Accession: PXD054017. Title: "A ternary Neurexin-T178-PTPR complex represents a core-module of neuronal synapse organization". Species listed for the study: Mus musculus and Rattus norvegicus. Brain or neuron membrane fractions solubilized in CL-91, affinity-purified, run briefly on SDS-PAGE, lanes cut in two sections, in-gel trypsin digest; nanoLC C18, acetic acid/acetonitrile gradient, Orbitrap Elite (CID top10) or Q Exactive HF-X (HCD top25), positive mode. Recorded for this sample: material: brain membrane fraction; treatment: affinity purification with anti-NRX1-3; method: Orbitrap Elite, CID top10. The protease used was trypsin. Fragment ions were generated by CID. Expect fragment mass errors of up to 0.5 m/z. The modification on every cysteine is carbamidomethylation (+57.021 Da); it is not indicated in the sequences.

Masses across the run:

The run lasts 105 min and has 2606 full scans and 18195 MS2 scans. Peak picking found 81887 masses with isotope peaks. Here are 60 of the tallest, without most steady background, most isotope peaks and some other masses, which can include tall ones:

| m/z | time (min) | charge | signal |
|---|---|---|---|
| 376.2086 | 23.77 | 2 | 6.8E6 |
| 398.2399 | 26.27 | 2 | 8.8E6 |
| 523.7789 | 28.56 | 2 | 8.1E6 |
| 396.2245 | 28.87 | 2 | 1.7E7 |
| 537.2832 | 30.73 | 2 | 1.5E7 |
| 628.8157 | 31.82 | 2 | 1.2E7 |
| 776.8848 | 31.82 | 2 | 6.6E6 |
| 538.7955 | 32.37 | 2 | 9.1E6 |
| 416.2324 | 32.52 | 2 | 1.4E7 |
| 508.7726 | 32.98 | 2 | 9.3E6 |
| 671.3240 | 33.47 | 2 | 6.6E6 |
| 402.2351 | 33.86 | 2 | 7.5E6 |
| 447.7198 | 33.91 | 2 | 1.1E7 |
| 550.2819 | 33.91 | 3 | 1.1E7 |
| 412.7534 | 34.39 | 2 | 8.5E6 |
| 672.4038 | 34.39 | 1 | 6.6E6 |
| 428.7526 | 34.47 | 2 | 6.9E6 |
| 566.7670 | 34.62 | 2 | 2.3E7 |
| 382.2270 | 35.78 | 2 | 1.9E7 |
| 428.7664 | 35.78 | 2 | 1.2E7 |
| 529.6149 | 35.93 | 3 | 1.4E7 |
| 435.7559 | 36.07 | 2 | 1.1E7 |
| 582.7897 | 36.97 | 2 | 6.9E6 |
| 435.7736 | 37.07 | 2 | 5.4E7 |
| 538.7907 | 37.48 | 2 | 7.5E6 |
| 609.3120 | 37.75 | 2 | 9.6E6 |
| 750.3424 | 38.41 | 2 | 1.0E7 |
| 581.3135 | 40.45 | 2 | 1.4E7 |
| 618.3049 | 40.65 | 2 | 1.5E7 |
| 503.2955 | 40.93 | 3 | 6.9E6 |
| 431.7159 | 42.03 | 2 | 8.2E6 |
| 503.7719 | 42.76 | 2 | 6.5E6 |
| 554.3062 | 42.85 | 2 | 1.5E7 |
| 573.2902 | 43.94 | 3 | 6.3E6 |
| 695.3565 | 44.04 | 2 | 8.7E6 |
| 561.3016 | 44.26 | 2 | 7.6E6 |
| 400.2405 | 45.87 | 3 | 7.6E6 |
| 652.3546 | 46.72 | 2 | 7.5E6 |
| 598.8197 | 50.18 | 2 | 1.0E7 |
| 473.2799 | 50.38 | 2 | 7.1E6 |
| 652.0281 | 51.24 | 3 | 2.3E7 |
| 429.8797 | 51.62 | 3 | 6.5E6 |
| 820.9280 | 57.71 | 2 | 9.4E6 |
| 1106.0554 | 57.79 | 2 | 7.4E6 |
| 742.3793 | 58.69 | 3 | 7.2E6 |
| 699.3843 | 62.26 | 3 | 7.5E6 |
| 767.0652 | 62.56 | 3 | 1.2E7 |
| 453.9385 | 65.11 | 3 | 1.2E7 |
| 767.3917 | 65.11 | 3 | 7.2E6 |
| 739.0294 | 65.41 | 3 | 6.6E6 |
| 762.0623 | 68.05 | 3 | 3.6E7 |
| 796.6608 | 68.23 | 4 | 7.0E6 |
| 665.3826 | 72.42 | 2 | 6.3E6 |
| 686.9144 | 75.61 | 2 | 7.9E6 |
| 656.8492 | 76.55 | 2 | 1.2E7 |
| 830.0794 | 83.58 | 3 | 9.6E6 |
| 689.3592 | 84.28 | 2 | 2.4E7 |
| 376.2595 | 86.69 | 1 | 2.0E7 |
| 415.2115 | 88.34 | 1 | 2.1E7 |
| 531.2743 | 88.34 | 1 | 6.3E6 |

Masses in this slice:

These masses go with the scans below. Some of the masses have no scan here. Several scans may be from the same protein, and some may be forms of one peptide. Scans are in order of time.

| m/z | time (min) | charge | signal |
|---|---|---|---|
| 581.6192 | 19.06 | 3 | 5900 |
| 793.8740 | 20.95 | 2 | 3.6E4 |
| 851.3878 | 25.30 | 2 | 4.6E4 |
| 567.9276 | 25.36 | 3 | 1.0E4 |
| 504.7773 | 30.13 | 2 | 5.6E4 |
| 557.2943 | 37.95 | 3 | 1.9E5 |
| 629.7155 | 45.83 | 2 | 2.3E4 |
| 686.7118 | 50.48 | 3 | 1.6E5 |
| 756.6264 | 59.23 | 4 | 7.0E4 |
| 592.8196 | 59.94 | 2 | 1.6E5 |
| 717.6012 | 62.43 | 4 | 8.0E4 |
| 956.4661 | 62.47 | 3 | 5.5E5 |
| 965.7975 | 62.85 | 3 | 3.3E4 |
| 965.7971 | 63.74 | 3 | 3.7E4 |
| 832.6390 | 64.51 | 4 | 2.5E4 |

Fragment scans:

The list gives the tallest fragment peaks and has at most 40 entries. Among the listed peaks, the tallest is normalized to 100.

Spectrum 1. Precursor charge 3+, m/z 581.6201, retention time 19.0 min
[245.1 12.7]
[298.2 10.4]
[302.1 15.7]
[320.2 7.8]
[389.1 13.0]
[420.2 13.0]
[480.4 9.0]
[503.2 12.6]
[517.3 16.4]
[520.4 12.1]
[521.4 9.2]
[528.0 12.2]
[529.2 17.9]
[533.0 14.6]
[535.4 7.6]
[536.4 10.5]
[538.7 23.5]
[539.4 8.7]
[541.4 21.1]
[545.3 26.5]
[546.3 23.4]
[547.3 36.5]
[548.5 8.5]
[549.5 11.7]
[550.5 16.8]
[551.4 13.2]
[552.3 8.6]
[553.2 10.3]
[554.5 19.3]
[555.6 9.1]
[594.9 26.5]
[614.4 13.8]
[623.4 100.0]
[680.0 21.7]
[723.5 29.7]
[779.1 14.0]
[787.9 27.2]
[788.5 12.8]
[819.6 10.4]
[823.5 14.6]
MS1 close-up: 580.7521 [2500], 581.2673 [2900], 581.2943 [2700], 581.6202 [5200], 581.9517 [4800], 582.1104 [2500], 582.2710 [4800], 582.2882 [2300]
Top hit: PAESIGGPGGTGGGGSGGSKR (0.90)
Source protein: Gap junction delta-2 protein (Gjd2, O54851)
Annotation:
[245.1 12.7] n/a
[298.2 10.4] b3
[302.1 15.7] n/a
[320.2 7.8] n/a
[389.1 13.0] n/a
[420.2 13.0] n/a
[480.4 9.0] n/a
[503.2 12.6] n/a
[517.3 16.4] n/a
[520.4 12.1] n/a
[521.4 9.2] n/a
[528.0 12.2] n/a
[529.2 17.9] n/a
[533.0 14.6] n/a
[535.4 7.6] n/a
[536.4 10.5] n/a
[538.7 23.5] n/a
[539.4 8.7] n/a
[541.4 21.1] n/a
[545.3 26.5] n/a
[546.3 23.4] n/a
[547.3 36.5] n/a
[548.5 8.5] n/a
[549.5 11.7] y20 3+
[550.5 16.8] n/a
[551.4 13.2] n/a
[552.3 8.6] n/a
[553.2 10.3] n/a
[554.5 19.3] n/a
[555.6 9.1] n/a
[594.9 26.5] y15 2+
[614.4 13.8] n/a
[623.4 100.0] y16 2+
[680.0 21.7] y17 2+
[723.5 29.7] y18 2+
[779.1 14.0] n/a
[787.9 27.2] y19 2+
[788.5 12.8] n/a
[819.6 10.4] y10
[823.5 14.6] y20 2+ or b10

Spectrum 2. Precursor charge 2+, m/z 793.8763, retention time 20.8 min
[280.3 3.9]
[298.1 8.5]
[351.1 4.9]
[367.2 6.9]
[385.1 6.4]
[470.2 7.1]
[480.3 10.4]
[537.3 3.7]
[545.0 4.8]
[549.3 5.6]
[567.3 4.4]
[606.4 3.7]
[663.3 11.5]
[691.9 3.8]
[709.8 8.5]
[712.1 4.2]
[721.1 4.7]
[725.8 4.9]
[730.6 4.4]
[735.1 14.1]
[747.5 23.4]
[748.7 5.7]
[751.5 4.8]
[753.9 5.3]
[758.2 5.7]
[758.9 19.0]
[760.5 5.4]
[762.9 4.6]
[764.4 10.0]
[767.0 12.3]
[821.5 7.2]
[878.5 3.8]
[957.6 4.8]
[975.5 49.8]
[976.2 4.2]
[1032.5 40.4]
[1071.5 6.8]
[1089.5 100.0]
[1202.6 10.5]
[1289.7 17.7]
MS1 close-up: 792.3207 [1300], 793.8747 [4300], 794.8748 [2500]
Relative to scan 1, this peptide measures about 156.10 Da lighter. Shared peaks include scan 1's b3. Shifted by that mass, divided by the ion's charge: that scan's y10 to 663.3 (y9 here), y19 2+ to 709.8 (y18 2+ here).
Top hit: PAESIGGPGGTGGGGSGGSK (0.99)
Source protein: Gap junction delta-2 protein (Gjd2, O54851)
Annotation:
[280.3 3.9] b3-H2O
[298.1 8.5] b3
[351.1 4.9] n/a
[367.2 6.9] b4-H2O
[385.1 6.4] b4
[470.2 7.1] a5
[480.3 10.4] b5-H2O
[537.3 3.7] b6-H2O
[545.0 4.8] n/a
[549.3 5.6] y7
[567.3 4.4] n/a
[606.4 3.7] y8
[663.3 11.5] y9
[691.9 3.8] n/a
[709.8 8.5] y18 2+
[712.1 4.2] n/a
[721.1 4.7] n/a
[725.8 4.9] n/a
[730.6 4.4] n/a
[735.1 14.1] n/a
[747.5 23.4] n/a
[748.7 5.7] n/a
[751.5 4.8] n/a
[753.9 5.3] n/a
[758.2 5.7] n/a
[758.9 19.0] n/a
[760.5 5.4] n/a
[762.9 4.6] n/a
[764.4 10.0] y10
[767.0 12.3] n/a
[821.5 7.2] y11
[878.5 3.8] y12
[957.6 4.8] y13-H2O
[975.5 49.8] y13
[976.2 4.2] n/a
[1032.5 40.4] y14
[1071.5 6.8] y15-H2O
[1089.5 100.0] y15
[1202.6 10.5] y16
[1289.7 17.7] y17

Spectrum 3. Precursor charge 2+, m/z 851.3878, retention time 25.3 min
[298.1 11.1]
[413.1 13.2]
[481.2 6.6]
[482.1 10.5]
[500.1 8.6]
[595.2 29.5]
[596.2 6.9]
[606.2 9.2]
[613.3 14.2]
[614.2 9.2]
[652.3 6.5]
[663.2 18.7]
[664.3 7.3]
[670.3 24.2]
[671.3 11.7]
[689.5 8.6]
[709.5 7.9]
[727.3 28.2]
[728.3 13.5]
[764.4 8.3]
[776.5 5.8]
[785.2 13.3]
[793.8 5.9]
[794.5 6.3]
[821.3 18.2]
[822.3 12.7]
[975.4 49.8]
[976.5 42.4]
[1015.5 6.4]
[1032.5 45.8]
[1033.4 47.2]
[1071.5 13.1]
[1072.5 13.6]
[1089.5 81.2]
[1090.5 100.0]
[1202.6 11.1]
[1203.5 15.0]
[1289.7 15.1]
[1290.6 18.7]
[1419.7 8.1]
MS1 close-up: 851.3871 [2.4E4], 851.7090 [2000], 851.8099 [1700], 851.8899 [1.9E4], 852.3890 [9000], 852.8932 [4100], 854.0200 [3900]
Relative to scan 2, the neutral mass is about 115.02 Da heavier. Recurring here: scan 2's y9, y10, y11, y13, y14, y15, y16 and y17. Shifted by that mass: scan 2's b3 to 413.1 (b4 here), b4 to 500.1 (b5 here).
Top hit: DPAESIGGPGGTGGGGSGGSK (0.99)
Source protein: Gap junction delta-2 protein (Gjd2, O54851)
Annotation:
[298.1 11.1] n/a
[413.1 13.2] b4
[481.2 6.6] n/a
[482.1 10.5] b5-H2O
[500.1 8.6] b5
[595.2 29.5] b6-H2O
[596.2 6.9] n/a
[606.2 9.2] y8
[613.3 14.2] b6
[614.2 9.2] n/a
[652.3 6.5] b7-H2O
[663.2 18.7] y9
[664.3 7.3] y9 13C
[670.3 24.2] b7
[671.3 11.7] b7 13C
[689.5 8.6] n/a
[709.5 7.9] b8-H2O
[727.3 28.2] b8
[728.3 13.5] b8 13C
[764.4 8.3] y10
[776.5 5.8] n/a
[785.2 13.3] n/a
[793.8 5.9] y20 2+
[794.5 6.3] n/a
[821.3 18.2] y11
[822.3 12.7] n/a
[975.4 49.8] y13
[976.5 42.4] n/a
[1015.5 6.4] y14-NH3
[1032.5 45.8] y14
[1033.4 47.2] n/a
[1071.5 13.1] y15-H2O
[1072.5 13.6] y15-NH3
[1089.5 81.2] y15
[1090.5 100.0] n/a
[1202.6 11.1] y16
[1203.5 15.0] n/a
[1289.7 15.1] y17
[1290.6 18.7] n/a
[1419.7 8.1] n/a

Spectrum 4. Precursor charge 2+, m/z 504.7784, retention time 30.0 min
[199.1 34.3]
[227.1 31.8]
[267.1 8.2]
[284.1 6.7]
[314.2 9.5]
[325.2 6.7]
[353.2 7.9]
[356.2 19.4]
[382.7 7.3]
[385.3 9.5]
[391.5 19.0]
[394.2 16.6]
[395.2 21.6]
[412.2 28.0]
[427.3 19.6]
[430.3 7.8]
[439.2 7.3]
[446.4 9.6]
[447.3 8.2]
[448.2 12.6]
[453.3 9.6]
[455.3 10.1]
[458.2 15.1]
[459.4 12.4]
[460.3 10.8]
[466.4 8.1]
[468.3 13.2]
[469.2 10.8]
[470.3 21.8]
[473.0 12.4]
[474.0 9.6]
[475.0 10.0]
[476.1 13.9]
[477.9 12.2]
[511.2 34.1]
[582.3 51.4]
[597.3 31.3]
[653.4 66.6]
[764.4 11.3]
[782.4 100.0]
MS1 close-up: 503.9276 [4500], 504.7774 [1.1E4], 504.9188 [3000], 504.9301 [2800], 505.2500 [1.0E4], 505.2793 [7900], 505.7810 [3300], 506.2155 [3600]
Top hit: LLEAAVQQH (0.99)
Source protein: Gap junction delta-2 protein (Gjd2, O54851)
Annotation:
[199.1 34.3] a2
[227.1 31.8] b2
[267.1 8.2] y2-NH3
[284.1 6.7] y2
[314.2 9.5] n/a
[325.2 6.7] n/a
[353.2 7.9] n/a
[356.2 19.4] b3
[382.7 7.3] y7-H2O 2+
[385.3 9.5] n/a
[391.5 19.0] n/a
[394.2 16.6] y3-H2O
[395.2 21.6] y3-NH3
[412.2 28.0] y3
[427.3 19.6] b4
[430.3 7.8] n/a
[439.2 7.3] y8-H2O 2+
[446.4 9.6] n/a
[447.3 8.2] n/a
[448.2 12.6] y8 2+
[453.3 9.6] n/a
[455.3 10.1] n/a
[458.2 15.1] n/a
[459.4 12.4] n/a
[460.3 10.8] n/a
[466.4 8.1] n/a
[468.3 13.2] n/a
[469.2 10.8] n/a
[470.3 21.8] a5
[473.0 12.4] n/a
[474.0 9.6] n/a
[475.0 10.0] n/a
[476.1 13.9] n/a
[477.9 12.2] n/a
[511.2 34.1] y4
[582.3 51.4] y5
[597.3 31.3] b6
[653.4 66.6] y6
[764.4 11.3] y7-H2O
[782.4 100.0] y7

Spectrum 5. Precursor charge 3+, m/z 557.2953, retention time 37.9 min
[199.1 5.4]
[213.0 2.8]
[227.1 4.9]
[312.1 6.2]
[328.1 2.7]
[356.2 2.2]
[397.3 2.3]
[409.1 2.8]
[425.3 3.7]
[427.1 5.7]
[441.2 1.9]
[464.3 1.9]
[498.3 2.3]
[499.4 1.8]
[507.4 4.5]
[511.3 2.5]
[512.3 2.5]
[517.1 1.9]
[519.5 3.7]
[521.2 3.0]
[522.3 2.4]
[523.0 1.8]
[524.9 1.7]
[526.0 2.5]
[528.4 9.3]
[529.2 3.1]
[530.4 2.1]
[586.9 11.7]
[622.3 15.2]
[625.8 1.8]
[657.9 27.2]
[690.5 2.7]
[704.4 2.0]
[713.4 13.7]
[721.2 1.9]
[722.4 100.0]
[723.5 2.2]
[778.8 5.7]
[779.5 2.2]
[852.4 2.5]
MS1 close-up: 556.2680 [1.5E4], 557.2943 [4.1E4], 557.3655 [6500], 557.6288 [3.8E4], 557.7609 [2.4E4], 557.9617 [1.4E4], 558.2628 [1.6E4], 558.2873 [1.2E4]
Compared with scan 4, the neutral mass is about 661.32 Da heavier. Shared peaks include scan 4's b2 and b3. Shifted by that mass, divided by the ion's charge: scan 4's y8 2+ to 778.8 (y14 2+ here).
Top hit: LLEAAVQQHSTM(ox)IGR (0.90)
Source protein: Gap junction delta-2 protein (Gjd2, O54851)
Annotation:
[199.1 5.4] n/a
[213.0 2.8] n/a
[227.1 4.9] b2
[312.1 6.2] n/a
[328.1 2.7] n/a
[356.2 2.2] b3
[397.3 2.3] n/a
[409.1 2.8] n/a
[425.3 3.7] n/a
[427.1 5.7] n/a
[441.2 1.9] n/a
[464.3 1.9] n/a
[498.3 2.3] b5
[499.4 1.8] n/a
[507.4 4.5] n/a
[511.3 2.5] n/a
[512.3 2.5] n/a
[517.1 1.9] n/a
[519.5 3.7] n/a
[521.2 3.0] n/a
[522.3 2.4] n/a
[523.0 1.8] n/a
[524.9 1.7] n/a
[526.0 2.5] n/a
[528.4 9.3] y9-H2O 2+
[529.2 3.1] n/a
[530.4 2.1] n/a
[586.9 11.7] y10 2+
[622.3 15.2] y11 2+
[625.8 1.8] n/a
[657.9 27.2] y12 2+
[690.5 2.7] n/a
[704.4 2.0] n/a
[713.4 13.7] y13-H2O 2+
[721.2 1.9] n/a
[722.4 100.0] y13 2+
[723.5 2.2] n/a
[778.8 5.7] y14 2+
[779.5 2.2] n/a
[852.4 2.5] n/a

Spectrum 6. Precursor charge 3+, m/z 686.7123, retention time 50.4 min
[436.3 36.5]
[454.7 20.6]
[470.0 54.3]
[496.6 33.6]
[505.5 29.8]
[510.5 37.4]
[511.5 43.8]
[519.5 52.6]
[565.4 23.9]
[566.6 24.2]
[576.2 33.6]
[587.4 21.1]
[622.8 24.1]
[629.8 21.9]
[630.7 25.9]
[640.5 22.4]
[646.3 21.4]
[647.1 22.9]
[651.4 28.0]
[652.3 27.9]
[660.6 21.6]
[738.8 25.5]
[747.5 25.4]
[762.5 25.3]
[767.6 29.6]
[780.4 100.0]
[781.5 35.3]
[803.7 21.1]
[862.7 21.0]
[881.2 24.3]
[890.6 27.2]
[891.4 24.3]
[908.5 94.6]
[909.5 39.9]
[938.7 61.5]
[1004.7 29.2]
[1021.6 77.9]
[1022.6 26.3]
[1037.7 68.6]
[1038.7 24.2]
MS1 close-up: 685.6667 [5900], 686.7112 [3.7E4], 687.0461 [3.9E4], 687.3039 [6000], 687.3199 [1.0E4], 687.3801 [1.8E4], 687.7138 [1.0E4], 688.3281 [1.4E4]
Top hit: KLQNAIVNGVLQNTETTSK (0.99)
Source protein: Gap junction delta-2 protein (Gjd2, O54851)
Annotation:
[436.3 36.5] y4
[454.7 20.6] n/a
[470.0 54.3] b9 2+
[496.6 33.6] n/a
[505.5 29.8] n/a
[510.5 37.4] b10-H2O 2+
[511.5 43.8] y9 2+
[519.5 52.6] b10 2+
[565.4 23.9] y5
[566.6 24.2] n/a
[576.2 33.6] b11 2+
[587.4 21.1] n/a
[622.8 24.1] n/a
[629.8 21.9] n/a
[630.7 25.9] n/a
[640.5 22.4] n/a
[646.3 21.4] y12 2+
[647.1 22.9] n/a
[651.4 28.0] n/a
[652.3 27.9] n/a
[660.6 21.6] n/a
[738.8 25.5] n/a
[747.5 25.4] b14 2+
[762.5 25.3] y7-H2O
[767.6 29.6] b7
[780.4 100.0] y7
[781.5 35.3] y7 13C
[803.7 21.1] n/a
[862.7 21.0] b16 2+
[881.2 24.3] n/a
[890.6 27.2] n/a
[891.4 24.3] n/a
[908.5 94.6] y8
[909.5 39.9] y8 13C
[938.7 61.5] b9
[1004.7 29.2] n/a
[1021.6 77.9] y9
[1022.6 26.3] y9 13C
[1037.7 68.6] b10
[1038.7 24.2] b10 13C

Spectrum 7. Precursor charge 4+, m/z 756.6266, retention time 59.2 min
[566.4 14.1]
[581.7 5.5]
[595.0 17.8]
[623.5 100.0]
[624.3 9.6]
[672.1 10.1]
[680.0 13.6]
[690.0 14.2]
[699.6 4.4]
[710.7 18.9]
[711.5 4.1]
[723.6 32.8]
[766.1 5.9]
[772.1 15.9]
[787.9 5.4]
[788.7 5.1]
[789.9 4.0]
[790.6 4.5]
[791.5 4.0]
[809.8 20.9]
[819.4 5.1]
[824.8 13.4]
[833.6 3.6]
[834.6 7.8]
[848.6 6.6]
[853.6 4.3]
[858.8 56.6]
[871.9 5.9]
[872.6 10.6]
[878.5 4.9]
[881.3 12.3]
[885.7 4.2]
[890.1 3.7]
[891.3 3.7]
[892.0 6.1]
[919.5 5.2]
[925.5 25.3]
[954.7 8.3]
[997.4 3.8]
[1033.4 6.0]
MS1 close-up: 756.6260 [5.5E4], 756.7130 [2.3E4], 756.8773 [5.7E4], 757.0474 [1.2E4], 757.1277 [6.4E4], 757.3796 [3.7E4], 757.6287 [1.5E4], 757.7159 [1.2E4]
Against scan 1, the neutral mass is about 1280.64 Da heavier. The peaks in common include scan 1's y10, y15 2+, y16 2+, y17 2+, y18 2+ and y19 2+.
Top hit: YSTVFLALDRDPAESIGGPGGTGGGGSGGSKR (0.99)
Source protein: Gap junction delta-2 protein (Gjd2, O54851)
Annotation:
[566.4 14.1] y14 2+
[581.7 5.5] n/a
[595.0 17.8] y15 2+
[623.5 100.0] y16 2+
[624.3 9.6] n/a
[672.1 10.1] n/a
[680.0 13.6] y17 2+
[690.0 14.2] b12 2+
[699.6 4.4] n/a
[710.7 18.9] y24 3+
[711.5 4.1] n/a
[723.6 32.8] y18 2+
[766.1 5.9] n/a
[772.1 15.9] y26 3+
[787.9 5.4] y19 2+
[788.7 5.1] n/a
[789.9 4.0] n/a
[790.6 4.5] n/a
[791.5 4.0] n/a
[809.8 20.9] y27 3+
[819.4 5.1] y10
[824.8 13.4] n/a
[833.6 3.6] n/a
[834.6 7.8] n/a
[848.6 6.6] n/a
[853.6 4.3] n/a
[858.8 56.6] y28 3+
[871.9 5.9] y21 2+
[872.6 10.6] n/a
[878.5 4.9] n/a
[881.3 12.3] n/a
[885.7 4.2] n/a
[890.1 3.7] b16 2+
[891.3 3.7] n/a
[892.0 6.1] n/a
[919.5 5.2] n/a
[925.5 25.3] n/a
[954.7 8.3] n/a
[997.4 3.8] n/a
[1033.4 6.0] n/a

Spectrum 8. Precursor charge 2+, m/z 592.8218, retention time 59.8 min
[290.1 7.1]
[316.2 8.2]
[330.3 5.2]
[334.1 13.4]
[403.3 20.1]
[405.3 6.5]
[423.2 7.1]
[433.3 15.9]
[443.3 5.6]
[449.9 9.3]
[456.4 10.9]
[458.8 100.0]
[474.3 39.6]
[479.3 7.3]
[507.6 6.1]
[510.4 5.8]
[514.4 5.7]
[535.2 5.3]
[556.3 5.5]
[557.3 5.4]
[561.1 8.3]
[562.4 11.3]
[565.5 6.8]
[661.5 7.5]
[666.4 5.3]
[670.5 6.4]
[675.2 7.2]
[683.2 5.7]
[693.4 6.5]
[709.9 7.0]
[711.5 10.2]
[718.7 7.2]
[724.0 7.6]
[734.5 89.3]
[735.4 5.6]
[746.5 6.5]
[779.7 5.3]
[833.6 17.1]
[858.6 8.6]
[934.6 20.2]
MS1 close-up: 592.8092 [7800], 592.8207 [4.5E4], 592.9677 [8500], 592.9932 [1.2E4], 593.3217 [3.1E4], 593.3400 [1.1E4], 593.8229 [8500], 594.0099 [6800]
Top hit: YSTVFLALDR (0.99)
Source protein: Gap junction delta-2 protein (Gjd2, O54851)
Annotation:
[290.1 7.1] y2
[316.2 8.2] n/a
[330.3 5.2] n/a
[334.1 13.4] b3-H2O
[403.3 20.1] y3
[405.3 6.5] n/a
[423.2 7.1] n/a
[433.3 15.9] b4-H2O
[443.3 5.6] n/a
[449.9 9.3] n/a
[456.4 10.9] y4-H2O
[458.8 100.0] y8-H2O 2+
[474.3 39.6] y4
[479.3 7.3] n/a
[507.6 6.1] n/a
[510.4 5.8] n/a
[514.4 5.7] n/a
[535.2 5.3] n/a
[556.3 5.5] n/a
[557.3 5.4] n/a
[561.1 8.3] n/a
[562.4 11.3] n/a
[565.5 6.8] n/a
[661.5 7.5] n/a
[666.4 5.3] n/a
[670.5 6.4] n/a
[675.2 7.2] n/a
[683.2 5.7] n/a
[693.4 6.5] b6-H2O
[709.9 7.0] n/a
[711.5 10.2] b6
[718.7 7.2] n/a
[724.0 7.6] n/a
[734.5 89.3] y6
[735.4 5.6] y6 13C
[746.5 6.5] n/a
[779.7 5.3] n/a
[833.6 17.1] y7
[858.6 8.6] n/a
[934.6 20.2] y8

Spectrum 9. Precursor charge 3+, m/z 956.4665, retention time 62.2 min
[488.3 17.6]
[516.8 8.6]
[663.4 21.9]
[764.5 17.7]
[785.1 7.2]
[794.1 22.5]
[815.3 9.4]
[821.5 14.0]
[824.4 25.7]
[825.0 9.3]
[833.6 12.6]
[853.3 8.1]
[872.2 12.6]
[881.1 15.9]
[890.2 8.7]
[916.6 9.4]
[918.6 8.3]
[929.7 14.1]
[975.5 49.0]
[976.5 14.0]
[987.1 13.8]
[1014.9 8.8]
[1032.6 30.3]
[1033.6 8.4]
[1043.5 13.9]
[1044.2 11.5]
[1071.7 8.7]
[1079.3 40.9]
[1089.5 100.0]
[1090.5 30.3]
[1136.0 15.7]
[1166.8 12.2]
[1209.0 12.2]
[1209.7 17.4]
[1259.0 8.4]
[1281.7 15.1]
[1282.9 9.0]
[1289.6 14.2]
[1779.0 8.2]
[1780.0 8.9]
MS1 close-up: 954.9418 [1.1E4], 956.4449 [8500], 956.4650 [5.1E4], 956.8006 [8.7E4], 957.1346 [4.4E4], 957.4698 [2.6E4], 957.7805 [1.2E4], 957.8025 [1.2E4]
Against scan 7, the neutral mass is about 156.10 Da lighter. Shared peaks include that scan's b16 2+. Moved by the same mass, divided by the ion's charge: scan 7's y10 to 663.4 (y9 here), y14 2+ to 488.3 (y13 2+ here), y15 2+ to 516.8 (y14 2+ here), y21 2+ to 794.1 (y20 2+ here).
Top hit: YSTVFLALDRDPAESIGGPGGTGGGGSGGSK (0.99)
Source protein: Gap junction delta-2 protein (Gjd2, O54851)
Annotation:
[488.3 17.6] y13 2+
[516.8 8.6] y14 2+
[663.4 21.9] y9
[764.5 17.7] y10
[785.1 7.2] y20-H2O 2+
[794.1 22.5] y20 2+
[815.3 9.4] n/a
[821.5 14.0] y11
[824.4 25.7] b15-H2O 2+
[825.0 9.3] n/a
[833.6 12.6] b15 2+
[853.3 8.1] n/a
[872.2 12.6] n/a
[881.1 15.9] b16-H2O 2+
[890.2 8.7] b16 2+
[916.6 9.4] n/a
[918.6 8.3] b17 2+
[929.7 14.1] y22 2+
[975.5 49.0] y13
[976.5 14.0] y13 13C
[987.1 13.8] n/a
[1014.9 8.8] n/a
[1032.6 30.3] y14
[1033.6 8.4] y14 13C
[1043.5 13.9] y24 2+
[1044.2 11.5] n/a
[1071.7 8.7] n/a
[1079.3 40.9] y25 2+
[1089.5 100.0] y15
[1090.5 30.3] y15 13C
[1136.0 15.7] y26 2+
[1166.8 12.2] b10
[1209.0 12.2] y27 2+
[1209.7 17.4] n/a
[1259.0 8.4] y28 2+
[1281.7 15.1] b11
[1282.9 9.0] b11 13C
[1289.6 14.2] y17
[1779.0 8.2] b16
[1780.0 8.9] b16 13C

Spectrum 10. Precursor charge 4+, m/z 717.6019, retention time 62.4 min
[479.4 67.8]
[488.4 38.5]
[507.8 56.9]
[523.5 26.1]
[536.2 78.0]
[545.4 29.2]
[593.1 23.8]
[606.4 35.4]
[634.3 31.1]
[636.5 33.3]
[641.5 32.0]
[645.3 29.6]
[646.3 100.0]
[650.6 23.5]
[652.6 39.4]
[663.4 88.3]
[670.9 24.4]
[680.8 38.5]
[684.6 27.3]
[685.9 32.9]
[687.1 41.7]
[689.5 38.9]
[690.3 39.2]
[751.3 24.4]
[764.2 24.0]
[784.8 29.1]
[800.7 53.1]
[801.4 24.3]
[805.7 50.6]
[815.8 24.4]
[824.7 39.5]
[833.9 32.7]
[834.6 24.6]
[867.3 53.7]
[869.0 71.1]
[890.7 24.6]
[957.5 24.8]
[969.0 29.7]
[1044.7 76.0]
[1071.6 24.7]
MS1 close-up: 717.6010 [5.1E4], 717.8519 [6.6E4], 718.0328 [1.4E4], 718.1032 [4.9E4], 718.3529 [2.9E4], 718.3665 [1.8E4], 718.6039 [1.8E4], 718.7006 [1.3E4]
Same neutral mass as scan 9, in a different charge state and at about the same time. Shared peaks include scan 9's b15 2+, y9, y10 and y13 2+.
Top hit: YSTVFLALDRDPAESIGGPGGTGGGGSGGSK (0.90)
Source protein: Gap junction delta-2 protein (Gjd2, O54851)
Annotation:
[479.4 67.8] n/a
[488.4 38.5] y13 2+
[507.8 56.9] n/a
[523.5 26.1] n/a
[536.2 78.0] n/a
[545.4 29.2] y15 2+
[593.1 23.8] n/a
[606.4 35.4] y8
[634.3 31.1] n/a
[636.5 33.3] n/a
[641.5 32.0] b11 2+
[645.3 29.6] y17 2+ or y9-H2O
[646.3 100.0] n/a
[650.6 23.5] n/a
[652.6 39.4] n/a
[663.4 88.3] y9
[670.9 24.4] n/a
[680.8 38.5] n/a
[684.6 27.3] n/a
[685.9 32.9] n/a
[687.1 41.7] n/a
[689.5 38.9] n/a
[690.3 39.2] n/a
[751.3 24.4] n/a
[764.2 24.0] y10
[784.8 29.1] y20-H2O 2+
[800.7 53.1] n/a
[801.4 24.3] n/a
[805.7 50.6] n/a
[815.8 24.4] n/a
[824.7 39.5] n/a
[833.9 32.7] b15 2+
[834.6 24.6] n/a
[867.3 53.7] n/a
[869.0 71.1] n/a
[890.7 24.6] n/a
[957.5 24.8] y13-H2O
[969.0 29.7] n/a
[1044.7 76.0] n/a
[1071.6 24.7] n/a

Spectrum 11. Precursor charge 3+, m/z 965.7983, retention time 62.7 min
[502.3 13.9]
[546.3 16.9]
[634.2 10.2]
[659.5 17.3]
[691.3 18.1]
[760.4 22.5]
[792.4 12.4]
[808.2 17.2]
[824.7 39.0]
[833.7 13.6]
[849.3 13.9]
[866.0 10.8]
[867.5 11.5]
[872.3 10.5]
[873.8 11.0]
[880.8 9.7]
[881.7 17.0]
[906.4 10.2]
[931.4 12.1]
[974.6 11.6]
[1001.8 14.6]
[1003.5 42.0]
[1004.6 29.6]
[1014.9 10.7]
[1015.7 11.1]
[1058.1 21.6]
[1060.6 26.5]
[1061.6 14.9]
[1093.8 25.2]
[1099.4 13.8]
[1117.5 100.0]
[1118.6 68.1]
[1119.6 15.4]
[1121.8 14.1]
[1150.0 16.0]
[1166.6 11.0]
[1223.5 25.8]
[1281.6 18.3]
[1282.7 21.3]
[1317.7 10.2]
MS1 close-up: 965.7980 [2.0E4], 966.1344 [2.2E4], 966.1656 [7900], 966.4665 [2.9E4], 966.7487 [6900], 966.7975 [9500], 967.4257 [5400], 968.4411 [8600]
Top hit: YSTVFLALDRDPAESIGGPGGTGGGGSGGS(fo)K (0.20); or YSTVFLALDRDPAESIGGPGGTGGGGS(fo)GGSK (0.20)
Source protein: Gap junction delta-2 protein (Gjd2, O54851), if the peptide is right
Annotation for the first candidate:
[502.3 13.9] y6-H2O or y13 2+
[546.3 16.9] n/a
[634.2 10.2] y8
[659.5 17.3] y17 2+
[691.3 18.1] y9
[760.4 22.5] n/a
[792.4 12.4] y10
[808.2 17.2] y20 2+
[824.7 39.0] b15-H2O 2+
[833.7 13.6] b15 2+
[849.3 13.9] y11
[866.0 10.8] n/a
[867.5 11.5] a8
[872.3 10.5] n/a
[873.8 11.0] n/a
[880.8 9.7] n/a
[881.7 17.0] n/a
[906.4 10.2] y12
[931.4 12.1] n/a
[974.6 11.6] n/a
[1001.8 14.6] n/a
[1003.5 42.0] y13
[1004.6 29.6] y13 13C
[1014.9 10.7] n/a
[1015.7 11.1] n/a
[1058.1 21.6] n/a
[1060.6 26.5] y14
[1061.6 14.9] y14 13C
[1093.8 25.2] n/a
[1099.4 13.8] n/a
[1117.5 100.0] y15
[1118.6 68.1] y15 13C
[1119.6 15.4] n/a
[1121.8 14.1] n/a
[1150.0 16.0] n/a
[1166.6 11.0] b10
[1223.5 25.8] n/a
[1281.6 18.3] b11
[1282.7 21.3] n/a
[1317.7 10.2] y17 or b29 2+

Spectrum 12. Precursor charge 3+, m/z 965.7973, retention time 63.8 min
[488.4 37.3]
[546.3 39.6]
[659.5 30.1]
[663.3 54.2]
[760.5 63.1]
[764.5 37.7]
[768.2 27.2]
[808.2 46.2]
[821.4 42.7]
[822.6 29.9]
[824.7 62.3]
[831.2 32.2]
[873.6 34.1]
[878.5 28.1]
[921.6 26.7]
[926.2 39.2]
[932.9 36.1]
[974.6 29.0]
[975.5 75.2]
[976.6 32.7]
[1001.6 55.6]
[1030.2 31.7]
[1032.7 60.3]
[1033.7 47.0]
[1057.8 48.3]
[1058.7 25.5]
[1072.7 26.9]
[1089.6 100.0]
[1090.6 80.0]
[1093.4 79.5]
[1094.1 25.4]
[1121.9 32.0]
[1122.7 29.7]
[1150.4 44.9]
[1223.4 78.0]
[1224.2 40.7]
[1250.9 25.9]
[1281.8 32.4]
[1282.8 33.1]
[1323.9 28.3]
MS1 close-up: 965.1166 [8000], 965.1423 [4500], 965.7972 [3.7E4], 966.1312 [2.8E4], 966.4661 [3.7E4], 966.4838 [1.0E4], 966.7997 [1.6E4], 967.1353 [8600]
Top hit: YSTVFLALDRDPAES(fo)IGGPGGTGGGGSGGSK (0.35)
Source protein: Gap junction delta-2 protein (Gjd2, O54851), if the peptide is right
Annotation:
[488.4 37.3] y13 2+
[546.3 39.6] n/a
[659.5 30.1] y17 2+
[663.3 54.2] y9
[760.5 63.1] n/a
[764.5 37.7] y10
[768.2 27.2] n/a
[808.2 46.2] y20 2+
[821.4 42.7] y11
[822.6 29.9] n/a
[824.7 62.3] n/a
[831.2 32.2] n/a
[873.6 34.1] n/a
[878.5 28.1] y12
[921.6 26.7] n/a
[926.2 39.2] n/a
[932.9 36.1] b17 2+
[974.6 29.0] n/a
[975.5 75.2] y13
[976.6 32.7] y13 13C
[1001.6 55.6] n/a
[1030.2 31.7] n/a
[1032.7 60.3] y14
[1033.7 47.0] y14 13C
[1057.8 48.3] y24 2+
[1058.7 25.5] n/a
[1072.7 26.9] n/a
[1089.6 100.0] y15
[1090.6 80.0] y15 13C
[1093.4 79.5] y25 2+
[1094.1 25.4] n/a
[1121.9 32.0] n/a
[1122.7 29.7] n/a
[1150.4 44.9] n/a
[1223.4 78.0] y27 2+
[1224.2 40.7] n/a
[1250.9 25.9] n/a
[1281.8 32.4] b11
[1282.8 33.1] n/a
[1323.9 28.3] n/a

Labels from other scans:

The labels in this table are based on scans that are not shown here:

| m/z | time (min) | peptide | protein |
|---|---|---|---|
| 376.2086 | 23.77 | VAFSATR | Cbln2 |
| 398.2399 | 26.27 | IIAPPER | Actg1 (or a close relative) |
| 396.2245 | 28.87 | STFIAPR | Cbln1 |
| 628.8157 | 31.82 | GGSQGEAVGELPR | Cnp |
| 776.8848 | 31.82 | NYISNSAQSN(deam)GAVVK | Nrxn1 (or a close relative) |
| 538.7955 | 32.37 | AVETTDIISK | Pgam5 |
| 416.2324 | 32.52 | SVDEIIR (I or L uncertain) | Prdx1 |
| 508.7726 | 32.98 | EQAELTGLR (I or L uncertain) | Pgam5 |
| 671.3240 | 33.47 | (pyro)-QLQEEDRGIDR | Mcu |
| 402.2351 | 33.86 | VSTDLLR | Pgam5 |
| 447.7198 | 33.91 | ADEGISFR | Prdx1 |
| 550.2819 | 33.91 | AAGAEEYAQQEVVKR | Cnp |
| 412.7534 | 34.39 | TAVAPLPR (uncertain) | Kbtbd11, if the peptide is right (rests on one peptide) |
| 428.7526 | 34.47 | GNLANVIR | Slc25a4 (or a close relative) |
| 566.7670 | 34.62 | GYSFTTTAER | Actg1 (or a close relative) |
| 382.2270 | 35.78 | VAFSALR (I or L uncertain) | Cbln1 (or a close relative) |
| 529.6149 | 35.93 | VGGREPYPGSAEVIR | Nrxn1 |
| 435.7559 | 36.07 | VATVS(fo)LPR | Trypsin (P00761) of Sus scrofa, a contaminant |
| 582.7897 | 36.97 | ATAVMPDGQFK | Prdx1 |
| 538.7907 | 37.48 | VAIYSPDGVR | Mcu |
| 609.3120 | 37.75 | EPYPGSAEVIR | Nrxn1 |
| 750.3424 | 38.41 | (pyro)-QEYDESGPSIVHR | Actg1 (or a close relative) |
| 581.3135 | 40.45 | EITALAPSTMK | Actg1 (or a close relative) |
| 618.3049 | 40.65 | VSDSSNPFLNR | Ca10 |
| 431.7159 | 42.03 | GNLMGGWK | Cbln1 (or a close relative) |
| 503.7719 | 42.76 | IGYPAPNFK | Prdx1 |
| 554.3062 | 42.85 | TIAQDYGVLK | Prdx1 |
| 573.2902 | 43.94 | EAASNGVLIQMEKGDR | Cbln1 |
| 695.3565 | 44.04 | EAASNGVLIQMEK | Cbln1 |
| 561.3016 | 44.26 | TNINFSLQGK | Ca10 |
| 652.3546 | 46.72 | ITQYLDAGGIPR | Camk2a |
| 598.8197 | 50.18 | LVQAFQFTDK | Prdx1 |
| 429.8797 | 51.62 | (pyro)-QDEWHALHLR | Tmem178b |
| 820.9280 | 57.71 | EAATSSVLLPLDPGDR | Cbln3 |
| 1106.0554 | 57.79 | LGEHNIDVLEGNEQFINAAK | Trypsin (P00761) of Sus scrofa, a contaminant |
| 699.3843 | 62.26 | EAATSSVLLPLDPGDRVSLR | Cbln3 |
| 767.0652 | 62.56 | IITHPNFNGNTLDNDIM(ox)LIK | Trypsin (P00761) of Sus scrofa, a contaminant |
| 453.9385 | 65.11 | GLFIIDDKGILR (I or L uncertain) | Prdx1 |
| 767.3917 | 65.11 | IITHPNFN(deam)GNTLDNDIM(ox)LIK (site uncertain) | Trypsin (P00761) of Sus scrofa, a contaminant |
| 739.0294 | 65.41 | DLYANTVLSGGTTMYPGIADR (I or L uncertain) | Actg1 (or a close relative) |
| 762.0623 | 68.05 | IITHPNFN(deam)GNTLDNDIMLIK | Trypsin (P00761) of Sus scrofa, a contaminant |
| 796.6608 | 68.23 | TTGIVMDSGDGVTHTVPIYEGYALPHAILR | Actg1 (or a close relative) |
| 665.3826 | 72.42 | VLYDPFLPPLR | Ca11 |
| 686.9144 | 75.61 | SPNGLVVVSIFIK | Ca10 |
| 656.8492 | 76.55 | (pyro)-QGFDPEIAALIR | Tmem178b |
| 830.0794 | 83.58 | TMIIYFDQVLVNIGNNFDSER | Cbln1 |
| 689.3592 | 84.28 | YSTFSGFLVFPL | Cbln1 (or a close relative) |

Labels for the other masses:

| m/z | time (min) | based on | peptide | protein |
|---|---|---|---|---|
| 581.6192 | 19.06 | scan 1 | PAESIGGPGGTGGGGSGGSKR | Gjd2 |
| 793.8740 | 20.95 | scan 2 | PAESIGGPGGTGGGGSGGSK | Gjd2 |
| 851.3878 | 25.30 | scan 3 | DPAESIGGPGGTGGGGSGGSK | Gjd2 |
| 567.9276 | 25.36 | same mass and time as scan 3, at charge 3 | DPAESIGGPGGTGGGGSGGSK | Gjd2 |
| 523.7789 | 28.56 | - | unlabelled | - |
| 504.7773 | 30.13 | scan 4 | LLEAAVQQH | Gjd2 |
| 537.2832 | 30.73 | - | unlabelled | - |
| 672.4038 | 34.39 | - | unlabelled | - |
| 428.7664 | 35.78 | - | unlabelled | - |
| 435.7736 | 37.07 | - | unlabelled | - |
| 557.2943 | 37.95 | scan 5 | LLEAAVQQHSTM(ox)IGR | Gjd2 |
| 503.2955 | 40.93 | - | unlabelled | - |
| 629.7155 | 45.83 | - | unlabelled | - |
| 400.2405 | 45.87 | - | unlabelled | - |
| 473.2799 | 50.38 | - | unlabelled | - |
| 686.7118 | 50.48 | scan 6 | KLQNAIVNGVLQNTETTSK | Gjd2 |
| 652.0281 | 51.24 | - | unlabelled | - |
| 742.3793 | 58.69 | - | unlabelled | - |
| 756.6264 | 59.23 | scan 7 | YSTVFLALDRDPAESIGGPGGTGGGGSGGSKR | Gjd2 |
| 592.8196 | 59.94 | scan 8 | YSTVFLALDR | Gjd2 |
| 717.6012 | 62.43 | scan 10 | YSTVFLALDRDPAESIGGPGGTGGGGSGGSK | Gjd2 |
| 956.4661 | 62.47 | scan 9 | YSTVFLALDRDPAESIGGPGGTGGGGSGGSK | Gjd2 |
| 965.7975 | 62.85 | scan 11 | YSTVFLALDRDPAESIGGPGGTGGGGSGGS(fo)K (only a guess) | Gjd2, if the peptide is right |
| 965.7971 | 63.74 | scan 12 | YSTVFLALDRDPAES(fo)IGGPGGTGGGGSGGSK (only a guess) | Gjd2, if the peptide is right |
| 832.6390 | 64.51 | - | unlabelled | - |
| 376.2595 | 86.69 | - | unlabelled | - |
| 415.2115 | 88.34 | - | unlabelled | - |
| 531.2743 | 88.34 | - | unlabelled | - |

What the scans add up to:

- Scans 1, 2, 3, 4, 5, 6, 7, 8, 9 and 10: 9 peptides of Gap junction delta-2 protein (Gjd2, O54851). These scans cover residues 10-24, 109-140 and 144-162 of its 321 residues. Scans 11 and 12 may belong here too.